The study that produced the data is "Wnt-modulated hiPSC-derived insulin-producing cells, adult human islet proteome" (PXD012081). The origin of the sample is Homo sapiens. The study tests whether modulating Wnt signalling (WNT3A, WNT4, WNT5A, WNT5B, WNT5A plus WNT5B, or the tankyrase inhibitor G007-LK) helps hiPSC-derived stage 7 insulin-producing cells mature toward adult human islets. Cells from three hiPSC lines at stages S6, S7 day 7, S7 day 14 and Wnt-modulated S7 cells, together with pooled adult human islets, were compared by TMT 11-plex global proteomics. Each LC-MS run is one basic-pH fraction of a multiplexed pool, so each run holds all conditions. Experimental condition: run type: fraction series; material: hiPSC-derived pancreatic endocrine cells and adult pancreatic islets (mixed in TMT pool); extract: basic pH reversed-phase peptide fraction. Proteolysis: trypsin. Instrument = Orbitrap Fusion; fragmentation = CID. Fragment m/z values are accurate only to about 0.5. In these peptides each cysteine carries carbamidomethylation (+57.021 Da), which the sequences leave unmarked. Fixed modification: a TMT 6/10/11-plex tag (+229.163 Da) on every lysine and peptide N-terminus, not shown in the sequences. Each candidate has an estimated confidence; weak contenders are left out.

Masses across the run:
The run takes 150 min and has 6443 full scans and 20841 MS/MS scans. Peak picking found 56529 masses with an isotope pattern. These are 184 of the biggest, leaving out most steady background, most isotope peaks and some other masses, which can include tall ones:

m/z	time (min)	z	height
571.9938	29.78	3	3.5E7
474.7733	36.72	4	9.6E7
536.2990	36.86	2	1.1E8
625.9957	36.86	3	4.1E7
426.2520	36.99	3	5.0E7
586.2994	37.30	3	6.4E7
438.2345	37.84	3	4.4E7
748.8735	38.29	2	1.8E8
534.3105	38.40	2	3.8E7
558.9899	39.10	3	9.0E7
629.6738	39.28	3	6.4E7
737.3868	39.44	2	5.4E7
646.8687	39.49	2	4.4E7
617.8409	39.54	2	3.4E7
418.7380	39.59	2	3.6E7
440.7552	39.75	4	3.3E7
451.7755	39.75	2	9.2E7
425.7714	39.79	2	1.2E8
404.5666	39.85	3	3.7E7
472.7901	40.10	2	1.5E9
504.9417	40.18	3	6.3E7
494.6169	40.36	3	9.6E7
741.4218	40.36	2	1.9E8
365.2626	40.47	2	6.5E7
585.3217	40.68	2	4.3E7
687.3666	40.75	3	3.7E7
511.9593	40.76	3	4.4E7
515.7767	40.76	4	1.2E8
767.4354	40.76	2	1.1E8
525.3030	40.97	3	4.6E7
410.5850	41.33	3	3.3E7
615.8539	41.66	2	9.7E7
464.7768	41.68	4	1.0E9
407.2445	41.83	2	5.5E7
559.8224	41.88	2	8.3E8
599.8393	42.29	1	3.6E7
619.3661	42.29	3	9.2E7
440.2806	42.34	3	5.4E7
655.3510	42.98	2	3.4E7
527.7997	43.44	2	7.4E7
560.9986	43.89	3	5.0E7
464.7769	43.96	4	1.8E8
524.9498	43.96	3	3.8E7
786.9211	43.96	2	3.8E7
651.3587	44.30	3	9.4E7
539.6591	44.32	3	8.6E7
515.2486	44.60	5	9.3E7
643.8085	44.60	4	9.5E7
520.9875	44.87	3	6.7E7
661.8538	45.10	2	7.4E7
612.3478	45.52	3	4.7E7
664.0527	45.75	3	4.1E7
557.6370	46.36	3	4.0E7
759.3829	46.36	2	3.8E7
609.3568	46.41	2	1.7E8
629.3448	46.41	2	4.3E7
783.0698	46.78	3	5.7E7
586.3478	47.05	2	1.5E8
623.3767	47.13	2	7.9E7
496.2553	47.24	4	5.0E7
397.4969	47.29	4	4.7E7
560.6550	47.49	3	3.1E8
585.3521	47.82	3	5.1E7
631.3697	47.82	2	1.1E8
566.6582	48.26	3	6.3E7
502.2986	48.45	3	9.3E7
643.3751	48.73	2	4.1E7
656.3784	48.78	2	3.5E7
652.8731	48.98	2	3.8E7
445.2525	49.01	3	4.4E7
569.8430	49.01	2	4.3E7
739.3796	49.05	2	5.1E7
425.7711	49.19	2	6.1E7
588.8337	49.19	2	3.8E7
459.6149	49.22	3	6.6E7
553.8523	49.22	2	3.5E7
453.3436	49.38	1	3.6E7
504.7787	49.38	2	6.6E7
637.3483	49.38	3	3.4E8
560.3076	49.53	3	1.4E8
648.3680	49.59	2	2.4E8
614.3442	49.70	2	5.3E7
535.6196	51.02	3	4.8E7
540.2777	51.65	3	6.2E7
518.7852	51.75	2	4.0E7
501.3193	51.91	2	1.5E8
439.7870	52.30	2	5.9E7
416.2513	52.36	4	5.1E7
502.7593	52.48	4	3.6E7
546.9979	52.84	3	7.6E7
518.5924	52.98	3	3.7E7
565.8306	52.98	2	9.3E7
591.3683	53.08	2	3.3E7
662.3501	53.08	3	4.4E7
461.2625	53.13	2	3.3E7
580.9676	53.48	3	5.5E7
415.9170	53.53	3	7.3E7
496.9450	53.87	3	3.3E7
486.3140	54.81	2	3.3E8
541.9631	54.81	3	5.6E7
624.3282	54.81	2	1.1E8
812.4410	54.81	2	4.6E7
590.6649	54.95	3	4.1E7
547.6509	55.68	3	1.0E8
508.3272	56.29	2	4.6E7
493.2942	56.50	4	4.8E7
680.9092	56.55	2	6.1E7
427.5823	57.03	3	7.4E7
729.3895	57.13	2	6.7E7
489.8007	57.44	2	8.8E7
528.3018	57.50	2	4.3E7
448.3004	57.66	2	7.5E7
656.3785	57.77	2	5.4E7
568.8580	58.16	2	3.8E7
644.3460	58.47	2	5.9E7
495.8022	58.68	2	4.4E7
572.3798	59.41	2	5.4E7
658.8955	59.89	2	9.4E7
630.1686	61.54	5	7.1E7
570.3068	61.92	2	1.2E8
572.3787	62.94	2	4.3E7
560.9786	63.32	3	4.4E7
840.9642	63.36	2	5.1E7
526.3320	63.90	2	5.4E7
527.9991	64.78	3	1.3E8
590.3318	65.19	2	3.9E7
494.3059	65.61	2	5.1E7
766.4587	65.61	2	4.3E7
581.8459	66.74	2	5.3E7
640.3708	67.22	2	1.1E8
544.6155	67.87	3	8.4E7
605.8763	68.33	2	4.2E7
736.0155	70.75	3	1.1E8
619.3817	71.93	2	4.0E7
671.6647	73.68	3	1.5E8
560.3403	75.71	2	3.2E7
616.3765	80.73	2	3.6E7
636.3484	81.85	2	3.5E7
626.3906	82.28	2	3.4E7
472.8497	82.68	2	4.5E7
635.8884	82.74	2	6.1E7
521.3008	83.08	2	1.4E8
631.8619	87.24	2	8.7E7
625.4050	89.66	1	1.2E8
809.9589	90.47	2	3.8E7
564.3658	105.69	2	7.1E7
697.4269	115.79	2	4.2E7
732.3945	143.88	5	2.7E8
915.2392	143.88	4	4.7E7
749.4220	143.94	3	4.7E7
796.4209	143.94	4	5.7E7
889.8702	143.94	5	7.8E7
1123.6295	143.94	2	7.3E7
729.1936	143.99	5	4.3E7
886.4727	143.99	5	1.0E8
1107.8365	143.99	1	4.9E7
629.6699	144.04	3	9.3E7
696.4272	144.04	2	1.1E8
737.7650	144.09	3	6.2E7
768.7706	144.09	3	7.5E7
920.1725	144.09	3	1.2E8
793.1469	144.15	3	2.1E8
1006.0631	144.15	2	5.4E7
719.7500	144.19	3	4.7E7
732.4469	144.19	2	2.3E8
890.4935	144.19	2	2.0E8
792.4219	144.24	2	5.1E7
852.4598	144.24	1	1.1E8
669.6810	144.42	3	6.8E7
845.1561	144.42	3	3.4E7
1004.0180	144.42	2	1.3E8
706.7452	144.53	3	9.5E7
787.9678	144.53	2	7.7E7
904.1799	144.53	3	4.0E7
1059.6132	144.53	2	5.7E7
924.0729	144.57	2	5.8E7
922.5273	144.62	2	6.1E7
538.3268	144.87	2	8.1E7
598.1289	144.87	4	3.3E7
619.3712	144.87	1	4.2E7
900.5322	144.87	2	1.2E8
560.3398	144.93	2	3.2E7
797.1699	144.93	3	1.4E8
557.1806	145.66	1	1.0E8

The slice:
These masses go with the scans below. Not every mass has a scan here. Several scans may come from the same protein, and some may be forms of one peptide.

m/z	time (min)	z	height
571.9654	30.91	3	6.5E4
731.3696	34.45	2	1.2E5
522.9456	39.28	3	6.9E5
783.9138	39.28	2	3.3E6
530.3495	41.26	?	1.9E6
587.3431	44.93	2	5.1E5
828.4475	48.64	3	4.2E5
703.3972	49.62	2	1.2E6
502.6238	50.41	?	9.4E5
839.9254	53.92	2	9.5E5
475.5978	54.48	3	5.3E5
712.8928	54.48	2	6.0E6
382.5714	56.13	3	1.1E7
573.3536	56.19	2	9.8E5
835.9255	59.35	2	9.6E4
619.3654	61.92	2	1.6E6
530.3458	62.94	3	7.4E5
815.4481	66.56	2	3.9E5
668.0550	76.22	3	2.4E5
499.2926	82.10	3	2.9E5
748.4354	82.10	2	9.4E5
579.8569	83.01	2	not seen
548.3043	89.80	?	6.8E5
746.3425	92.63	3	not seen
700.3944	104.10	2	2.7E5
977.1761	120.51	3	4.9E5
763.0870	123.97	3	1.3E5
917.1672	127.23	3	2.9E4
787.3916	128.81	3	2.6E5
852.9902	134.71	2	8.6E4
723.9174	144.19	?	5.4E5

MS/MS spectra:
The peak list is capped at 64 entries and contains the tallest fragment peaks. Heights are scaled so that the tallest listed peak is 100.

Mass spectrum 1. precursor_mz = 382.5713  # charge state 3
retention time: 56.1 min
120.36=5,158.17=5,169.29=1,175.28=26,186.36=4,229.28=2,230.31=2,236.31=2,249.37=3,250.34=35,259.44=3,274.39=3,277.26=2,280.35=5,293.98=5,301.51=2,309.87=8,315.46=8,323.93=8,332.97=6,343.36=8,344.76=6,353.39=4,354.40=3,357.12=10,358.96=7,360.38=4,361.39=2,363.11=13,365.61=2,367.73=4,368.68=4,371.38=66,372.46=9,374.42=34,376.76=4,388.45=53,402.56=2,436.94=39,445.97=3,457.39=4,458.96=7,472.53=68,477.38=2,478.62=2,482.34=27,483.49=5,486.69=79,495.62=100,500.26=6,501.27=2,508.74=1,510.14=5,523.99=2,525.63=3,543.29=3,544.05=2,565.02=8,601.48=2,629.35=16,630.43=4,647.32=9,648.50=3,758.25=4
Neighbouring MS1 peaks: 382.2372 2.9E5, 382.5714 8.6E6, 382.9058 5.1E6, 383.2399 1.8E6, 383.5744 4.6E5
Top hit: LRFEPVR - confident
Peak labels:
y1: 175.28
b2^2: 250.34
y2: 274.39
y5-H2O^2 or a1: 315.46
b1: 343.36
y3: 371.38
y3 M+1: 372.46
b4^2: 388.45
y6^2: 402.56
b5^2: 436.94
b2-NH3 or y4-H2O: 482.34
b6^2: 486.69
y4: 500.26
y4 M+1: 501.27
b3-NH3 or y5-H2O: 629.35
y5: 647.32
y5 M+1: 648.50

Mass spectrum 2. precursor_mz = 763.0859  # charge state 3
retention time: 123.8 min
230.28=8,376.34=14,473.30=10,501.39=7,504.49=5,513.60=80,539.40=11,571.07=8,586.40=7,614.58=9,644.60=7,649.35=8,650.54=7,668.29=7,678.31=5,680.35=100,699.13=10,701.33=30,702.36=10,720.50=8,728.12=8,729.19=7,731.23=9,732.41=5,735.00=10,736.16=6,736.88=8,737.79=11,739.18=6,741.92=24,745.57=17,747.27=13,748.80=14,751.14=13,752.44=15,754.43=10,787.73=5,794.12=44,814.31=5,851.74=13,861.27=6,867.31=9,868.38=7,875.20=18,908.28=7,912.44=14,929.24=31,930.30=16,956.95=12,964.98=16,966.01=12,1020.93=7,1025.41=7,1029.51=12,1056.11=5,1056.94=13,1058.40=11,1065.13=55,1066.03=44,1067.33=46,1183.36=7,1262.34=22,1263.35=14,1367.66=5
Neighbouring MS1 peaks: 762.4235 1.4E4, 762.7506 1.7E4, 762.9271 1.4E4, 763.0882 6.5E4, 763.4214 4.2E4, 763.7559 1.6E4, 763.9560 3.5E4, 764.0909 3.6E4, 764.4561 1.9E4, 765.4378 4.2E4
Top hit: ENIDIDAFDKEYK - confident
Peak labels:
y1: 376.34
b2: 473.30
y4^2: 513.60
y2: 539.40
b3: 586.40
y6^2: 644.60
y3: 668.29
y7^2: 680.35
b4: 701.33
b4 M+1: 702.36
y8^2: 737.79
y9^2: 794.12
b5: 814.31
y10^2: 851.74
b11^2: 875.20
y11^2: 908.28
b6: 929.24
b6 M+1: 930.30
y12^2: 964.98
y4: 1025.41
b9: 1262.34
b9 M+1: 1263.35

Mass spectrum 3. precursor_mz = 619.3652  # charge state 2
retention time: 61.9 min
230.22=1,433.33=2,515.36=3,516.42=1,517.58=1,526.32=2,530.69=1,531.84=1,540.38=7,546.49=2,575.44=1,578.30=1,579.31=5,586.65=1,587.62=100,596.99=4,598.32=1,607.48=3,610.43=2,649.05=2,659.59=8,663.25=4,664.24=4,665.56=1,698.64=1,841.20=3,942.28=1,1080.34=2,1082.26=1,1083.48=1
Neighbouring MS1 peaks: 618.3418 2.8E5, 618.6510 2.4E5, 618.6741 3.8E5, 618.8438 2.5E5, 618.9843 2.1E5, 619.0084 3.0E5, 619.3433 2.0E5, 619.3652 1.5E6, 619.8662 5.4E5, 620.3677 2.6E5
Top hit: SM(+15.99)DLLGK - probable
Peak labels:
b3: 579.31
precursor-H2O^2: 610.43
y4: 659.59

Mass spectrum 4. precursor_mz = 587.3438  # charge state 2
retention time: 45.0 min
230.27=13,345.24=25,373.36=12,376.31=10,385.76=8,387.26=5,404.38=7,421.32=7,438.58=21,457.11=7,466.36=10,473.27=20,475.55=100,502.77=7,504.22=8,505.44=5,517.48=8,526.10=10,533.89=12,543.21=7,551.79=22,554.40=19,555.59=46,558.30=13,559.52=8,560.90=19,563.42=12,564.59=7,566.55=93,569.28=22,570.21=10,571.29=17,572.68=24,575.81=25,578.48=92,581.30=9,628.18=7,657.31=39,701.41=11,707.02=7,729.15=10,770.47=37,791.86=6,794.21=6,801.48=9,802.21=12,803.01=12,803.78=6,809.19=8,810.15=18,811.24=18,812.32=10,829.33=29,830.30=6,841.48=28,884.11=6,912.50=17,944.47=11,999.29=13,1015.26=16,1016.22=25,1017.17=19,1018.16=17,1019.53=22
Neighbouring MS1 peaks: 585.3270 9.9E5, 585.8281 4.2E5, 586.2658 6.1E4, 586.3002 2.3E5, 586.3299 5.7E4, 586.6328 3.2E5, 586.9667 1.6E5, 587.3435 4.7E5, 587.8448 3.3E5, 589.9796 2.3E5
Top hit: DQLAIAASR - confident
Peak labels:
b1: 345.24
y4-NH3: 387.26
b2: 473.27
a3: 558.30
b3-NH3: 569.28
b3-NH3 M+1: 570.21
y6-NH3: 571.29
precursor-H2O^2: 578.48
b4: 657.31
y7: 701.41
b5: 770.47
y8: 829.33
y8 M+1: 830.30
b6: 841.48
b7: 912.50

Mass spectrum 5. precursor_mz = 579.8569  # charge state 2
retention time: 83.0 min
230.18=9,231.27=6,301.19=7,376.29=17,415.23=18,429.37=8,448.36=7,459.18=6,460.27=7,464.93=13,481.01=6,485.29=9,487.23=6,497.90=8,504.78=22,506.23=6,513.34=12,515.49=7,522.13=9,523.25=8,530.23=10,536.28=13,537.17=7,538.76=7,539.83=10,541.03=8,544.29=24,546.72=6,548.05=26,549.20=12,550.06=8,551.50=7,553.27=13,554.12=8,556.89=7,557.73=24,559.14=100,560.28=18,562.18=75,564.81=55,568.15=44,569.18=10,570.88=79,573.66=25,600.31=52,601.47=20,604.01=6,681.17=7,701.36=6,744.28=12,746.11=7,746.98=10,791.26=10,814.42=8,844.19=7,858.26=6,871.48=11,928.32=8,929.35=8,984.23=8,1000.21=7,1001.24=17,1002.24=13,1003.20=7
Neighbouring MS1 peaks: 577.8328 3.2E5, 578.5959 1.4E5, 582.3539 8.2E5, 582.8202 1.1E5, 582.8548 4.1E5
Top hit: AALDTLGLR - confident
Peak labels:
b1: 301.19
b3: 485.29
y5: 559.14
y5 M+1: 560.28
precursor-H2O^2: 570.88
b4: 600.31
b4 M+1: 601.47
b5: 701.36
b6: 814.42
b7: 871.48

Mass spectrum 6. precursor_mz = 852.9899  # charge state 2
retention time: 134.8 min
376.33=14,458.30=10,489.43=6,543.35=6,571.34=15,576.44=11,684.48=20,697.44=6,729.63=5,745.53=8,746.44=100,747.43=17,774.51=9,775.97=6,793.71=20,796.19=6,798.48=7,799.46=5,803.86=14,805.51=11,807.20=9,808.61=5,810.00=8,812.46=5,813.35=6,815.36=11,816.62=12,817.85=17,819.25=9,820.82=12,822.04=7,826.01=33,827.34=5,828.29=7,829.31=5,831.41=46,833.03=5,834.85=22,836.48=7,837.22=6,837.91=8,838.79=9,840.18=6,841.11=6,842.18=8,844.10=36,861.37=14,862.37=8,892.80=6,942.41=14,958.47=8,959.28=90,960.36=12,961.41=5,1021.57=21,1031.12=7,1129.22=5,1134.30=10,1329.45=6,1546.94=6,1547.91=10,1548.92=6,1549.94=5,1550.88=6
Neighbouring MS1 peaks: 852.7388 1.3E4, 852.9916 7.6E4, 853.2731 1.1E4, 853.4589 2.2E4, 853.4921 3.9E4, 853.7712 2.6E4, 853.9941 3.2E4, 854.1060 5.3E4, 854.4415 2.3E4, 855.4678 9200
Top hit: NNLLCN(+0.98)GLSLK - confident
Peak labels:
y1: 376.33
b2: 458.30
y2: 489.43
a3: 543.35
b3: 571.34
y3: 576.44
b4: 684.48
y5: 746.44
y5 M+1: 747.43
b5-NH3: 827.34
precursor-H2O^2: 844.10
y6: 861.37
y6 M+1: 862.37
b6-NH3: 942.41
b6: 959.28
b6 M+1: 960.36
y7: 1021.57

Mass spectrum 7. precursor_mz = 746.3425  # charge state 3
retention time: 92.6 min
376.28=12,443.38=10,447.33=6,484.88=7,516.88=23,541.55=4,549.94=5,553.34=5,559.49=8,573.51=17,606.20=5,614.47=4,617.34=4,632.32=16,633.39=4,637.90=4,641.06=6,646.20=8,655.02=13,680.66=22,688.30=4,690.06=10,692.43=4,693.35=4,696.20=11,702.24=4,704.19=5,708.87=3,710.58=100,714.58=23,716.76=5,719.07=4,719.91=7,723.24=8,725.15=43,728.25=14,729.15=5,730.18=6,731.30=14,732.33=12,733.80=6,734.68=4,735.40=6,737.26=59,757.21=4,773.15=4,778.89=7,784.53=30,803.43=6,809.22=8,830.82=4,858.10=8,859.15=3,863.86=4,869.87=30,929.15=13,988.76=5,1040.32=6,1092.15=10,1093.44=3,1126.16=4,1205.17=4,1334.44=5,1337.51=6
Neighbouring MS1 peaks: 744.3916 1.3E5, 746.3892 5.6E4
Top hit: SVHGFQM(+15.99)LYADCYMNR - probable
Peak labels:
b6^2: 443.38
b7^2: 516.88
b3: 553.34
b8^2: 573.51
b9^2: 655.02
b10^2: 690.06
y5-H2O: 725.15
b5: 757.21
y6: 858.10
y6 M+1: 859.15
y7: 929.15
y8: 1092.15

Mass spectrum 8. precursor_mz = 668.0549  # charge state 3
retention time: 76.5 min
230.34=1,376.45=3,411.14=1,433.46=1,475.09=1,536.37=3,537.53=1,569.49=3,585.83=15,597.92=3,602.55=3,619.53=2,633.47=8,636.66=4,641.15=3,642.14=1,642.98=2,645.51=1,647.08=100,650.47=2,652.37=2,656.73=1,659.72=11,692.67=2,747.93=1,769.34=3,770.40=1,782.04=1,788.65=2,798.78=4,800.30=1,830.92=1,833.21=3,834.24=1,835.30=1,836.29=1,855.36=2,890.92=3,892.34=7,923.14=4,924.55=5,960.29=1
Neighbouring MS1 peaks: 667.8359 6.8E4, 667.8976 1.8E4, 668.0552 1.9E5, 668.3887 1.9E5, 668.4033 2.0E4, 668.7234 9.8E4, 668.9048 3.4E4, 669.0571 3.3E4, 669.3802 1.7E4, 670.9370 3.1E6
Top hit: IM(+15.99)EVDYSVSKK - probable
Peak labels:
y1: 376.45
y6^2: 585.83

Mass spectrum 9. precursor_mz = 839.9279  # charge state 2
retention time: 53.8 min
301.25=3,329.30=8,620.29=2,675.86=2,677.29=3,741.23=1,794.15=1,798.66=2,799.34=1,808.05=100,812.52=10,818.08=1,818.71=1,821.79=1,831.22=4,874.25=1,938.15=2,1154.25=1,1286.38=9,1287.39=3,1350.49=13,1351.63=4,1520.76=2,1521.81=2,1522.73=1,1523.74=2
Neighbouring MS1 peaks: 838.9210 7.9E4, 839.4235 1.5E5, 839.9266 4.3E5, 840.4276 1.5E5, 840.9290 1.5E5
Top hit: VPVSEGCSQALM(+15.99)R - probable
Peak labels:
a1: 301.25
b1: 329.30
y12: 1350.49
y12 M+1: 1351.63

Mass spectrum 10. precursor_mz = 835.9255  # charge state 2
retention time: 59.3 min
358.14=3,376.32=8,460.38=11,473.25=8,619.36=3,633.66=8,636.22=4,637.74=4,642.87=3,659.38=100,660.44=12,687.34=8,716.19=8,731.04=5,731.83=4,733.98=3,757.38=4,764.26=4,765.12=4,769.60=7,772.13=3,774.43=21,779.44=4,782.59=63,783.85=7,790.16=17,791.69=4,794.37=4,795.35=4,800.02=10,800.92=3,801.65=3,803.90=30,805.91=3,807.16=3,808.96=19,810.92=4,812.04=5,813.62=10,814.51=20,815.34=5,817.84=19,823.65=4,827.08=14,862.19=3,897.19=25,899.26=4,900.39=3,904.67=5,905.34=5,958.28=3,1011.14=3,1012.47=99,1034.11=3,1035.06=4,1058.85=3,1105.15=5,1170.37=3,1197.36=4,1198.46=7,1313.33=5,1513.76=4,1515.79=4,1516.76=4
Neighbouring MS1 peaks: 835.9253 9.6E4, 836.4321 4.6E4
Top hit: QSSSYDDPWK - confident
Peak labels:
y1: 376.32
b4: 619.36
y3: 659.38
y3 M+1: 660.44
y4-NH3: 757.38
y4: 774.43
b5: 782.59
precursor-H2O^2: 827.08
b7: 1012.47

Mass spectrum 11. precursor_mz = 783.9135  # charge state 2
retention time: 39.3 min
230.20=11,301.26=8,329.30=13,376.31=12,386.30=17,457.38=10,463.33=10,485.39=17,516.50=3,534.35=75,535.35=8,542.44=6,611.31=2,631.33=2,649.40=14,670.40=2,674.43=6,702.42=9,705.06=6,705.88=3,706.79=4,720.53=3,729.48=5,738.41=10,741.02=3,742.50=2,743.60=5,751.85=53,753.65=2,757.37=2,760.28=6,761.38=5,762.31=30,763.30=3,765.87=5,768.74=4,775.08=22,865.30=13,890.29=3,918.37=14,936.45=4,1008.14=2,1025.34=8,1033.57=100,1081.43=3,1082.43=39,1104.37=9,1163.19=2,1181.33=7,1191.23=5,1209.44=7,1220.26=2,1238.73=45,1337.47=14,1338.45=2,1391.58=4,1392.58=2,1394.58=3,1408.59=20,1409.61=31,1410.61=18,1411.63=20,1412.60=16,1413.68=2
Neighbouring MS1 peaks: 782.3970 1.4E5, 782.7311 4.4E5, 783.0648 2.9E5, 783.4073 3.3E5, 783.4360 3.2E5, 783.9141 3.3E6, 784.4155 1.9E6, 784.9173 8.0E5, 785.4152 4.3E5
Top hit: VGVGCSEDASK - confident
Peak labels:
a1: 301.26
b1: 329.30
y1: 376.31
b2: 386.30
a3: 457.38
y2: 463.33
b3: 485.39
y3-H2O: 516.50
y3: 534.35
y3 M+1: 535.35
b4: 542.44
y4: 649.40
a5: 674.43
b5: 702.42
precursor-H2O^2: 775.08
y6: 865.30
b7: 918.37
y7: 1025.34
b8: 1033.57
y8: 1082.43
y10: 1238.73

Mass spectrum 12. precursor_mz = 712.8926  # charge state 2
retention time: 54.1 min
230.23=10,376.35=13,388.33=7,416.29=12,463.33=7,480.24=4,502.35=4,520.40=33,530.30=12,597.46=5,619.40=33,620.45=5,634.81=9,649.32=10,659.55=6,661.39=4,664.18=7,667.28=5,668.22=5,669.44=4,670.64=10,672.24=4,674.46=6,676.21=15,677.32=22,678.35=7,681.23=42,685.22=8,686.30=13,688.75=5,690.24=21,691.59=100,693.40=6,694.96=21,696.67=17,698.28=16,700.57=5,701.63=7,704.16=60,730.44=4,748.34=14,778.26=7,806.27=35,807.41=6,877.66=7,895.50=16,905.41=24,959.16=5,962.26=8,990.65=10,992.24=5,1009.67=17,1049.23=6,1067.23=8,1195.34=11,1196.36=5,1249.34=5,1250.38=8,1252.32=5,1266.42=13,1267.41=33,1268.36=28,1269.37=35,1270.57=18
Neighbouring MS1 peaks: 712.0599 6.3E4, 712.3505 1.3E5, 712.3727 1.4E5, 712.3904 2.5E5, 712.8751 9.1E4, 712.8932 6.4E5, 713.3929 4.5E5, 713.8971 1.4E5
Top hit: GENFEVGSK - confident
Peak labels:
y1: 376.35
a2: 388.33
b2: 416.29
y2: 463.33
y3: 520.40
b3: 530.30
y4: 619.40
y4 M+1: 620.45
a4: 649.32
b4: 677.32
b4 M+1: 678.35
precursor-H2O^2: 704.16
y5-H2O: 730.44
y5: 748.34
b5: 806.27
b5 M+1: 807.41
y6: 895.50
b6: 905.41
y7: 1009.67

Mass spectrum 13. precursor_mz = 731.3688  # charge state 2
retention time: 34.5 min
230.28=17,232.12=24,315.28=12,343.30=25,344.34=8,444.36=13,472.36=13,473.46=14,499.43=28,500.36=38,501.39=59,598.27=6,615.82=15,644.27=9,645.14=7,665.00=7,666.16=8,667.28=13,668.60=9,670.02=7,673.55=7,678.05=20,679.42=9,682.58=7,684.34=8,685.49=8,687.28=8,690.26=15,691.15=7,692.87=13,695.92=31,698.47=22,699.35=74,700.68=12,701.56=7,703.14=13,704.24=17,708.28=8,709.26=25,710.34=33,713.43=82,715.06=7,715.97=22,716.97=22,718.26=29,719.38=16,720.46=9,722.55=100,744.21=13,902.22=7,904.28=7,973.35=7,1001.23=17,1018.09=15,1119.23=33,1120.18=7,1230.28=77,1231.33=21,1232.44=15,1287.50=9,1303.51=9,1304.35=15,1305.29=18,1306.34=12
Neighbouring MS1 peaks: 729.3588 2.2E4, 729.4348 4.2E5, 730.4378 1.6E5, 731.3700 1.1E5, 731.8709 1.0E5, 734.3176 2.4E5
Top hit: ITNCPSVNDGR - confident
Peak labels:
y2: 232.12
a1 or y6-H2O^2: 315.28
b1: 343.30
a4: 690.26
b4: 718.26
b4 M+1: 719.38
precursor-H2O^2: 722.55
y7: 744.21
b6: 902.22
y8: 904.28
a7: 973.35
b7 or y9-NH3: 1001.23
y9: 1018.09
y10: 1119.23
y10 M+1: 1120.18
b9: 1230.28
b9 M+1: 1231.33
b10: 1287.50

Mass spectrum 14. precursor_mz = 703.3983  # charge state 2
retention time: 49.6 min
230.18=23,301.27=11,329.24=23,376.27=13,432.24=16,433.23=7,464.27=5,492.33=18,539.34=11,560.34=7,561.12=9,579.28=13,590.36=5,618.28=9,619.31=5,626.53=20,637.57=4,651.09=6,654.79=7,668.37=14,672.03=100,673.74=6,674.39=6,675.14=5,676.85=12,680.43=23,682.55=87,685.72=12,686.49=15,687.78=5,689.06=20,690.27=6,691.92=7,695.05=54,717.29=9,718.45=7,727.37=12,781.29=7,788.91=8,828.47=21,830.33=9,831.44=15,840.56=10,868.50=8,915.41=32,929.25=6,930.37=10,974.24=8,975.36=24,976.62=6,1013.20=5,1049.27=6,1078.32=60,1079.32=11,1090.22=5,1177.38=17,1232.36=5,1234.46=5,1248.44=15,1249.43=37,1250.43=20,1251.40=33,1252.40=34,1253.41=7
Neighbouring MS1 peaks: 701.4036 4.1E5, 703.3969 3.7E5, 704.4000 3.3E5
Top hit: SDSVVLVSQSR - possible
Peak labels:
b2: 432.24
a4: 590.36
b4: 618.28
b4 M+1: 619.31
b5: 717.29
b6: 830.33

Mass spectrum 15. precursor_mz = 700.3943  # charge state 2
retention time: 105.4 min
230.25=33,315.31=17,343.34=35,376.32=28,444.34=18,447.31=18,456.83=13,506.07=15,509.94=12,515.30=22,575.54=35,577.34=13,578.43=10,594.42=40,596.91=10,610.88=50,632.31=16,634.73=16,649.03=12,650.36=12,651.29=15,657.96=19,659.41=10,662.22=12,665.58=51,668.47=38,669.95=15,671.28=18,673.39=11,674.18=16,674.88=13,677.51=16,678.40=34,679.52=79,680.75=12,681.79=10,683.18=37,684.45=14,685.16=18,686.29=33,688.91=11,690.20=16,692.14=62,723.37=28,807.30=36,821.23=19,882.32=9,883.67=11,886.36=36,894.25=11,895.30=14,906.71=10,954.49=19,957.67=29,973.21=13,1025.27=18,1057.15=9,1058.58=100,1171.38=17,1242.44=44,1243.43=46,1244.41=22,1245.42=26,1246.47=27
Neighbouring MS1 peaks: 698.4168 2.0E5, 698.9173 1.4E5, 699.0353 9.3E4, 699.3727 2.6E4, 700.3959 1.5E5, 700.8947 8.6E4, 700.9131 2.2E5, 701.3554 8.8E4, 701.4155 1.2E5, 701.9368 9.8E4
Top hit: IYWMNSK - probable
Peak labels:
a1: 315.31
b1: 343.34
y1: 376.32
y3: 577.34

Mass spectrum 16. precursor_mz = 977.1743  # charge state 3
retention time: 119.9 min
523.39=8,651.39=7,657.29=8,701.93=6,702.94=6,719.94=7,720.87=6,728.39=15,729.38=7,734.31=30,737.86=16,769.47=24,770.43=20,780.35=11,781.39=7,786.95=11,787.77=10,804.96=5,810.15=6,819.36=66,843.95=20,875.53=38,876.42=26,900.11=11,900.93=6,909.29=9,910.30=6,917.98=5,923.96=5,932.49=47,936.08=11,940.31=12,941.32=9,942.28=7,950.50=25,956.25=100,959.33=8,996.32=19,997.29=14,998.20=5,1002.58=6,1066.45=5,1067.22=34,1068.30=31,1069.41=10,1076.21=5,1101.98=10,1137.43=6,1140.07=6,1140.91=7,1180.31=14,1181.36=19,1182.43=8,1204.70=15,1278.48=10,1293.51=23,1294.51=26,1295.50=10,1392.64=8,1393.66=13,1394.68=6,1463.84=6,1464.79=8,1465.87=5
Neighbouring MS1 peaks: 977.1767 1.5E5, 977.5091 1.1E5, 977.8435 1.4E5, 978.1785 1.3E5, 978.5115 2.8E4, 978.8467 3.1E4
Top hit: DLAQAPDM(+15.99)QGGHAVLIASEEQFK - confident
Peak labels:
y2: 523.39
y3: 651.39
b4: 657.29
b5: 728.39
b5 M+1: 729.38
b12^2: 734.31
b13^2: 769.47
y4: 780.35
y4 M+1: 781.39
b14^2: 819.36
b15^2: 875.53
y5: 909.29
y5 M+1: 910.30
b7: 940.31
b7 M+1: 941.32
y6: 996.32
y6 M+1: 997.29
b19-H2O^2: 1066.45
y7: 1067.22
y18^2: 1101.98
b20^2: 1140.07
y8: 1180.31
y9: 1293.51
y10: 1392.64
y11: 1463.84

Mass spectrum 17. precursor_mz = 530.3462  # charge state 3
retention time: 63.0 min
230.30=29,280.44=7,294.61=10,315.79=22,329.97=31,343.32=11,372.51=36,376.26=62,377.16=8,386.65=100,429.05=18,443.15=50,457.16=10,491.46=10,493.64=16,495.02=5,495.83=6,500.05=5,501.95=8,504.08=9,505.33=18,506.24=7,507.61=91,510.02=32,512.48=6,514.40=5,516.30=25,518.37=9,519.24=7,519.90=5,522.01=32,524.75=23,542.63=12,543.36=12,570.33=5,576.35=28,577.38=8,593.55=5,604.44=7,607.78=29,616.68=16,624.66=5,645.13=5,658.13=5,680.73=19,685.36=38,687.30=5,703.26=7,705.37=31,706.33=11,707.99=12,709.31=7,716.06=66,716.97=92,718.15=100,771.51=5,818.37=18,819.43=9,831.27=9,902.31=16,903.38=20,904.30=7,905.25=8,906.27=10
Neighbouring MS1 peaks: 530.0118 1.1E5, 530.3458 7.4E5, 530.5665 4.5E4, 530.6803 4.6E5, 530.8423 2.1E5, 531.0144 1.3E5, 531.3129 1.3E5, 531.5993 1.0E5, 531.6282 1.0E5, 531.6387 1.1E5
Top hit: KALIEAEK - confident
Peak labels:
b2^2: 329.97
y1: 376.26
y1 M+1: 377.16
b4^2: 443.15
y7^2: 501.95
y2: 505.33
y2 M+1: 506.24
b5^2: 507.61
y3: 576.35
y3 M+1: 577.38
y4: 705.37
y4 M+1: 706.33
b3: 771.51
y5: 818.37
y5 M+1: 819.43

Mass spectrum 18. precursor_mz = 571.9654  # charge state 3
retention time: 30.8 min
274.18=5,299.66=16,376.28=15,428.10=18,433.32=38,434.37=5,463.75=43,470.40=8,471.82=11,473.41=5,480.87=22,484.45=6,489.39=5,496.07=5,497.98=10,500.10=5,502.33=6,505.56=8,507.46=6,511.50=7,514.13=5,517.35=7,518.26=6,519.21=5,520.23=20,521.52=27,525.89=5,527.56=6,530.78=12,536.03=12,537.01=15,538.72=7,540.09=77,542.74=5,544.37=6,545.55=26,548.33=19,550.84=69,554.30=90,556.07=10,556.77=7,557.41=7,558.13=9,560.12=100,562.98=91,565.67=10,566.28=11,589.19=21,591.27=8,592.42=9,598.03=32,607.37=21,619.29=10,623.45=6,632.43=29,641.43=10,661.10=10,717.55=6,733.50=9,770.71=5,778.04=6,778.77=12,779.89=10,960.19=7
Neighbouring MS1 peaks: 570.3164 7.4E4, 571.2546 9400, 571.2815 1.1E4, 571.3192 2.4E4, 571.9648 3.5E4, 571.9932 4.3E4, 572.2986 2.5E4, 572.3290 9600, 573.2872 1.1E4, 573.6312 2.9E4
Top hit: GSTNQQDFSSGK - confident
Peak labels:
y1: 376.28
y2: 433.32
y2 M+1: 434.37
b7-H2O^2: 471.82
b7^2: 480.87
y3-H2O: 502.33
y3: 520.23
b8^2: 554.30
precursor-H2O^3: 566.28
b9^2: 598.03
y4: 607.37
b10-H2O^2: 632.43
b10^2: 641.43

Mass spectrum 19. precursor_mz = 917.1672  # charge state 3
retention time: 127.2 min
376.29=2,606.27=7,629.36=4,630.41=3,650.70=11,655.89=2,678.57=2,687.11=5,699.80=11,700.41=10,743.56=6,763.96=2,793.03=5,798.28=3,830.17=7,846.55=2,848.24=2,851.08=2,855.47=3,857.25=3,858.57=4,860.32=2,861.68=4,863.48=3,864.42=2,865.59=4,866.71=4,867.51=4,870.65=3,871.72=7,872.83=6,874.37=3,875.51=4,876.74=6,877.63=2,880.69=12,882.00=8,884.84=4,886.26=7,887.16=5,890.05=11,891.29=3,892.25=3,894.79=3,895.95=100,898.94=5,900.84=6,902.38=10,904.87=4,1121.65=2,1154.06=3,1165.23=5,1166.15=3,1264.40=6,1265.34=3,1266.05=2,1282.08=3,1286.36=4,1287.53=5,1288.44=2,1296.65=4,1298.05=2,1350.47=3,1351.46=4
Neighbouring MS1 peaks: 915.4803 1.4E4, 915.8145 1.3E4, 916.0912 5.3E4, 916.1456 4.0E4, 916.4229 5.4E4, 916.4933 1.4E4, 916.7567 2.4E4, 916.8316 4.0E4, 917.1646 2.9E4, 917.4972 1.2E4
Top hit: no confident match

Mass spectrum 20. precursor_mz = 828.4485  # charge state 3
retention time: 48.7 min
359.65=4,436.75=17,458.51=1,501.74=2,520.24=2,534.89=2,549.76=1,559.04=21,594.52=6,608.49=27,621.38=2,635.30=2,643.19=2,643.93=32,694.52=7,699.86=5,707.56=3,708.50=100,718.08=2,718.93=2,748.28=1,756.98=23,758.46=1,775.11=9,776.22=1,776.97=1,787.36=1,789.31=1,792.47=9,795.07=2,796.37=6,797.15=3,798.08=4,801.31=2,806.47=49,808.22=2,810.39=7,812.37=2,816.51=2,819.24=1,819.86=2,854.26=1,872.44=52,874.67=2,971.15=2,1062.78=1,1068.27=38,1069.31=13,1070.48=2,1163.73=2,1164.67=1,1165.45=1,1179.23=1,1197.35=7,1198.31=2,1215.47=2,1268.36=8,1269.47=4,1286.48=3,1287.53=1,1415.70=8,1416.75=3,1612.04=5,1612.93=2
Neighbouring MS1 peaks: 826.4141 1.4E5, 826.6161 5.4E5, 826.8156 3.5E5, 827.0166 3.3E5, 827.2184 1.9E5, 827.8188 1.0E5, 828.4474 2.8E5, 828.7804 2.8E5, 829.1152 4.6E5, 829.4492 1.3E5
Top hit: EKGAASNVAEPVPGPTGGSSGR - confident
Peak labels:
y8^2: 359.65
y10^2: 436.75
y6: 520.24
y12^2: 534.89
b7^2: 559.04
b8^2: 608.49
b9^2: 643.93
b10^2: 708.50
b11^2: 756.98
y9: 775.11
y9 M+1: 776.22
b12^2: 806.47
y10: 872.44
y11: 971.15
y12: 1068.27
y12 M+1: 1069.31
y13: 1197.35
y13 M+1: 1198.31
y14: 1268.36
y14 M+1: 1269.47
b9: 1286.48
b9 M+1: 1287.53
b10: 1415.70
b10 M+1: 1416.75

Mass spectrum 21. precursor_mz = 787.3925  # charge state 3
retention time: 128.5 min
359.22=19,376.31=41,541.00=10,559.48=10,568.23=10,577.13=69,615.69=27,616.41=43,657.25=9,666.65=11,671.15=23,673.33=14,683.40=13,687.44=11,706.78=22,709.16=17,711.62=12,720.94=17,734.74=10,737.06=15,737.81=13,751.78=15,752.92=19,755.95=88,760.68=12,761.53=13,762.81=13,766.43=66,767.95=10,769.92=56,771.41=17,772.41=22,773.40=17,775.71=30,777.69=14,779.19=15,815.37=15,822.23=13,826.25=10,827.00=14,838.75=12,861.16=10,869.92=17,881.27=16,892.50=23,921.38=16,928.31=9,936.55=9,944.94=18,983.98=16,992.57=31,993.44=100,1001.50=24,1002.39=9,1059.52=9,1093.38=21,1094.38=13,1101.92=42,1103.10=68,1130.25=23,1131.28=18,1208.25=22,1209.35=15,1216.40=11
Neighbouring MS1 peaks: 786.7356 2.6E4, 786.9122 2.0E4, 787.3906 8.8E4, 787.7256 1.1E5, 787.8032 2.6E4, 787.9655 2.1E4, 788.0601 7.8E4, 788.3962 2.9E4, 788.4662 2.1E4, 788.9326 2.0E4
Top hit: ELQSQISDTSVVLSMDNSR + a sodium ion in place of a proton (+21.982 Da) (site open) - probable
Peak labels:
b1: 359.22
y3: 376.31
b10^2: 671.15
y12^2: 673.33
b4: 687.44
y6: 709.16
b12^2: 769.92
b5: 815.37
y7: 822.23
b14-H2O^2: 861.16
b14^2: 869.92
y16^2: 881.27
y8: 921.38
y17^2: 944.94
b16^2: 993.44
y18^2: 1001.50

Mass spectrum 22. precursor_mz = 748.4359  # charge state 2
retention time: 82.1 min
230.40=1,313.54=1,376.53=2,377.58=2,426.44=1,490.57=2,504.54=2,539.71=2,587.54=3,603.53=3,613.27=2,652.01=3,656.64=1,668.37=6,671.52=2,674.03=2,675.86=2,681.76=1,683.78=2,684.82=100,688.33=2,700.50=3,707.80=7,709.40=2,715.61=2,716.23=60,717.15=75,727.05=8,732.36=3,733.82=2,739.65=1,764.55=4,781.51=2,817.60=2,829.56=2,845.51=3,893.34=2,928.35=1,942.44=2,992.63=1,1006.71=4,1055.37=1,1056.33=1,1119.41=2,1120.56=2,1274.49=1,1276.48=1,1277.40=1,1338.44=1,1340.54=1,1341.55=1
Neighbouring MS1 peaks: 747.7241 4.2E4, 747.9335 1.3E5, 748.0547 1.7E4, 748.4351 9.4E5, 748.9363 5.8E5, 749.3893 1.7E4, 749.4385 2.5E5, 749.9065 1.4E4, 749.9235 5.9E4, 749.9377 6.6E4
Top hit: M(+15.99)ILEIM(+15.99)QK - probable
Peak labels:
y1: 376.53
b3: 603.53
b4: 732.36
y4: 764.55
b5: 845.51
y6: 1006.71

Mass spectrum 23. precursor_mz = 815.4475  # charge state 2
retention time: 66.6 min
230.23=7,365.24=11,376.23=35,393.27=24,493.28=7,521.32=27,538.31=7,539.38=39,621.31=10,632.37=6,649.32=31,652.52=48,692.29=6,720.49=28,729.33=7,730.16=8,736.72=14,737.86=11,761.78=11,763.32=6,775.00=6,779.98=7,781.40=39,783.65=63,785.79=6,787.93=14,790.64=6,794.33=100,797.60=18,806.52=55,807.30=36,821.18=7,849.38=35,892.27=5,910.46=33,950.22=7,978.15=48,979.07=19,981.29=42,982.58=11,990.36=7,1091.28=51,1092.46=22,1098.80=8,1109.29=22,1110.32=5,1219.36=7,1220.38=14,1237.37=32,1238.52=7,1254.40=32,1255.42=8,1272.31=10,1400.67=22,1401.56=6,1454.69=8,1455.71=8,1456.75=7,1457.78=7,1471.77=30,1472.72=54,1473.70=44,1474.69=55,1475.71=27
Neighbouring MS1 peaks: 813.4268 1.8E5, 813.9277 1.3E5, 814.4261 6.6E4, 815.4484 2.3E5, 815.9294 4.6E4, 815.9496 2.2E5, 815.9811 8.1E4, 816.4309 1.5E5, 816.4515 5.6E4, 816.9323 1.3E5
Top hit: YQQAEELYK - confident
Peak labels:
a1: 365.24
y1: 376.23
b1: 393.27
a2: 493.28
b2: 521.32
y2: 539.38
a3: 621.31
b3-NH3: 632.37
b3: 649.32
y3: 652.52
a4: 692.29
b4: 720.49
y4-H2O: 763.32
y4: 781.40
precursor-H2O^2: 806.52
b5: 849.38
y5-H2O: 892.27
y5: 910.46
y6: 981.29
b7: 1091.28
b7 M+1: 1092.46
y7: 1109.29
y7 M+1: 1110.32
y8: 1237.37
y8 M+1: 1238.52
b8: 1254.40
b8 M+1: 1255.42

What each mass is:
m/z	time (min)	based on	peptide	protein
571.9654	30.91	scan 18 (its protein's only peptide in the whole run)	GSTNQQDFSSGK	VPS13B (rests on one peptide)
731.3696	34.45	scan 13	ITNCPSVNDGR	SVEP1
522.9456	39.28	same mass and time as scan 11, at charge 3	VGVGCSEDASK	EXD2
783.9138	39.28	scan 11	VGVGCSEDASK	EXD2
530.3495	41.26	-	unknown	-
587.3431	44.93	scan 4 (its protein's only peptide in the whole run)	DQLAIAASR	ZHX2 (rests on one peptide)
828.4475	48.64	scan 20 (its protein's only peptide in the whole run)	EKGAASNVAEPVPGPTGGSSGR	FGFBP3 (rests on one peptide)
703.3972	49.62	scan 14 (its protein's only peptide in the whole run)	SDSVVLVSQSR (uncertain)	BRWD1, if the peptide is right (rests on one peptide)
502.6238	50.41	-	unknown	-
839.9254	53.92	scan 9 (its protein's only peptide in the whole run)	VPVSEGCSQALM(+15.99)R	GPC2 (rests on one peptide)
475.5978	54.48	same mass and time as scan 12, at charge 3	GENFEVGSK	SVEP1
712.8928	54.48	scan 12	GENFEVGSK	SVEP1
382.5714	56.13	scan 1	LRFEPVR	DHCR24
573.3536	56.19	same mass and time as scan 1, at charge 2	LRFEPVR	DHCR24
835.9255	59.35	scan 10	QSSSYDDPWK	REPS1
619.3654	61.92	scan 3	SM(+15.99)DLLGK	ATP2C1
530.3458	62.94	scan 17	KALIEAEK	ERLIN2
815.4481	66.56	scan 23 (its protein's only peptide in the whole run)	YQQAEELYK	KLC3 (rests on one peptide)
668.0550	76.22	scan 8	IM(+15.99)EVDYSVSKK	IGF2BP2
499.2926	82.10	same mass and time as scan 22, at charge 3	M(+15.99)ILEIM(+15.99)QK	IGF2BP2
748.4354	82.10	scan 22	M(+15.99)ILEIM(+15.99)QK	IGF2BP2
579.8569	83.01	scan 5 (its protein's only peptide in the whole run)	AALDTLGLR	C6orf47 (rests on one peptide)
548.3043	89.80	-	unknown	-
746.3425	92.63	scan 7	SVHGFQM(+15.99)LYADCYMNR	DHCR24
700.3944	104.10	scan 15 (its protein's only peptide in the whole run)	IYWMNSK	L1CAM (rests on one peptide)
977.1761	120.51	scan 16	DLAQAPDM(+15.99)QGGHAVLIASEEQFK	LLGL1
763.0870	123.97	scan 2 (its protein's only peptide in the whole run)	ENIDIDAFDKEYK	DENND4A (rests on one peptide)
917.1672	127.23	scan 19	unknown	-
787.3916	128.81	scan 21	ELQSQISDTSVVLSMDNSR, carrying a sodium ion in place of a proton (+21.982 Da) at an undetermined site	KRT8 (or a close relative)
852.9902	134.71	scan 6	NNLLCN(+0.98)GLSLK	EXD2
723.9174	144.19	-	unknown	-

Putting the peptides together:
- Scans 1 and 7: 2 peptides of Delta(24)-sterol reductase (DHCR24, Q15392). These scans cover residues 240-246 and 463-478 of its 516 residues.
- Scans 6 and 11: 2 peptides of Exonuclease 3'-5' domain-containing protein 2 (EXD2, Q9NVH0). These scans cover residues 164-174 and 198-208 of its 621 residues.
- Scans 8 and 22: 2 peptides of Insulin-like growth factor 2 mRNA-binding protein 2 (IGF2BP2, Q9Y6M1). These scans cover residues 68-78 and 257-264 of its 599 residues.
- Scans 12 and 13: 2 peptides of Sushi, von Willebrand factor type A, EGF and pentraxin domain-containing protein 1 (SVEP1, Q4LDE5). These scans cover residues 1499-1509 and 2277-2285 of its 3571 residues.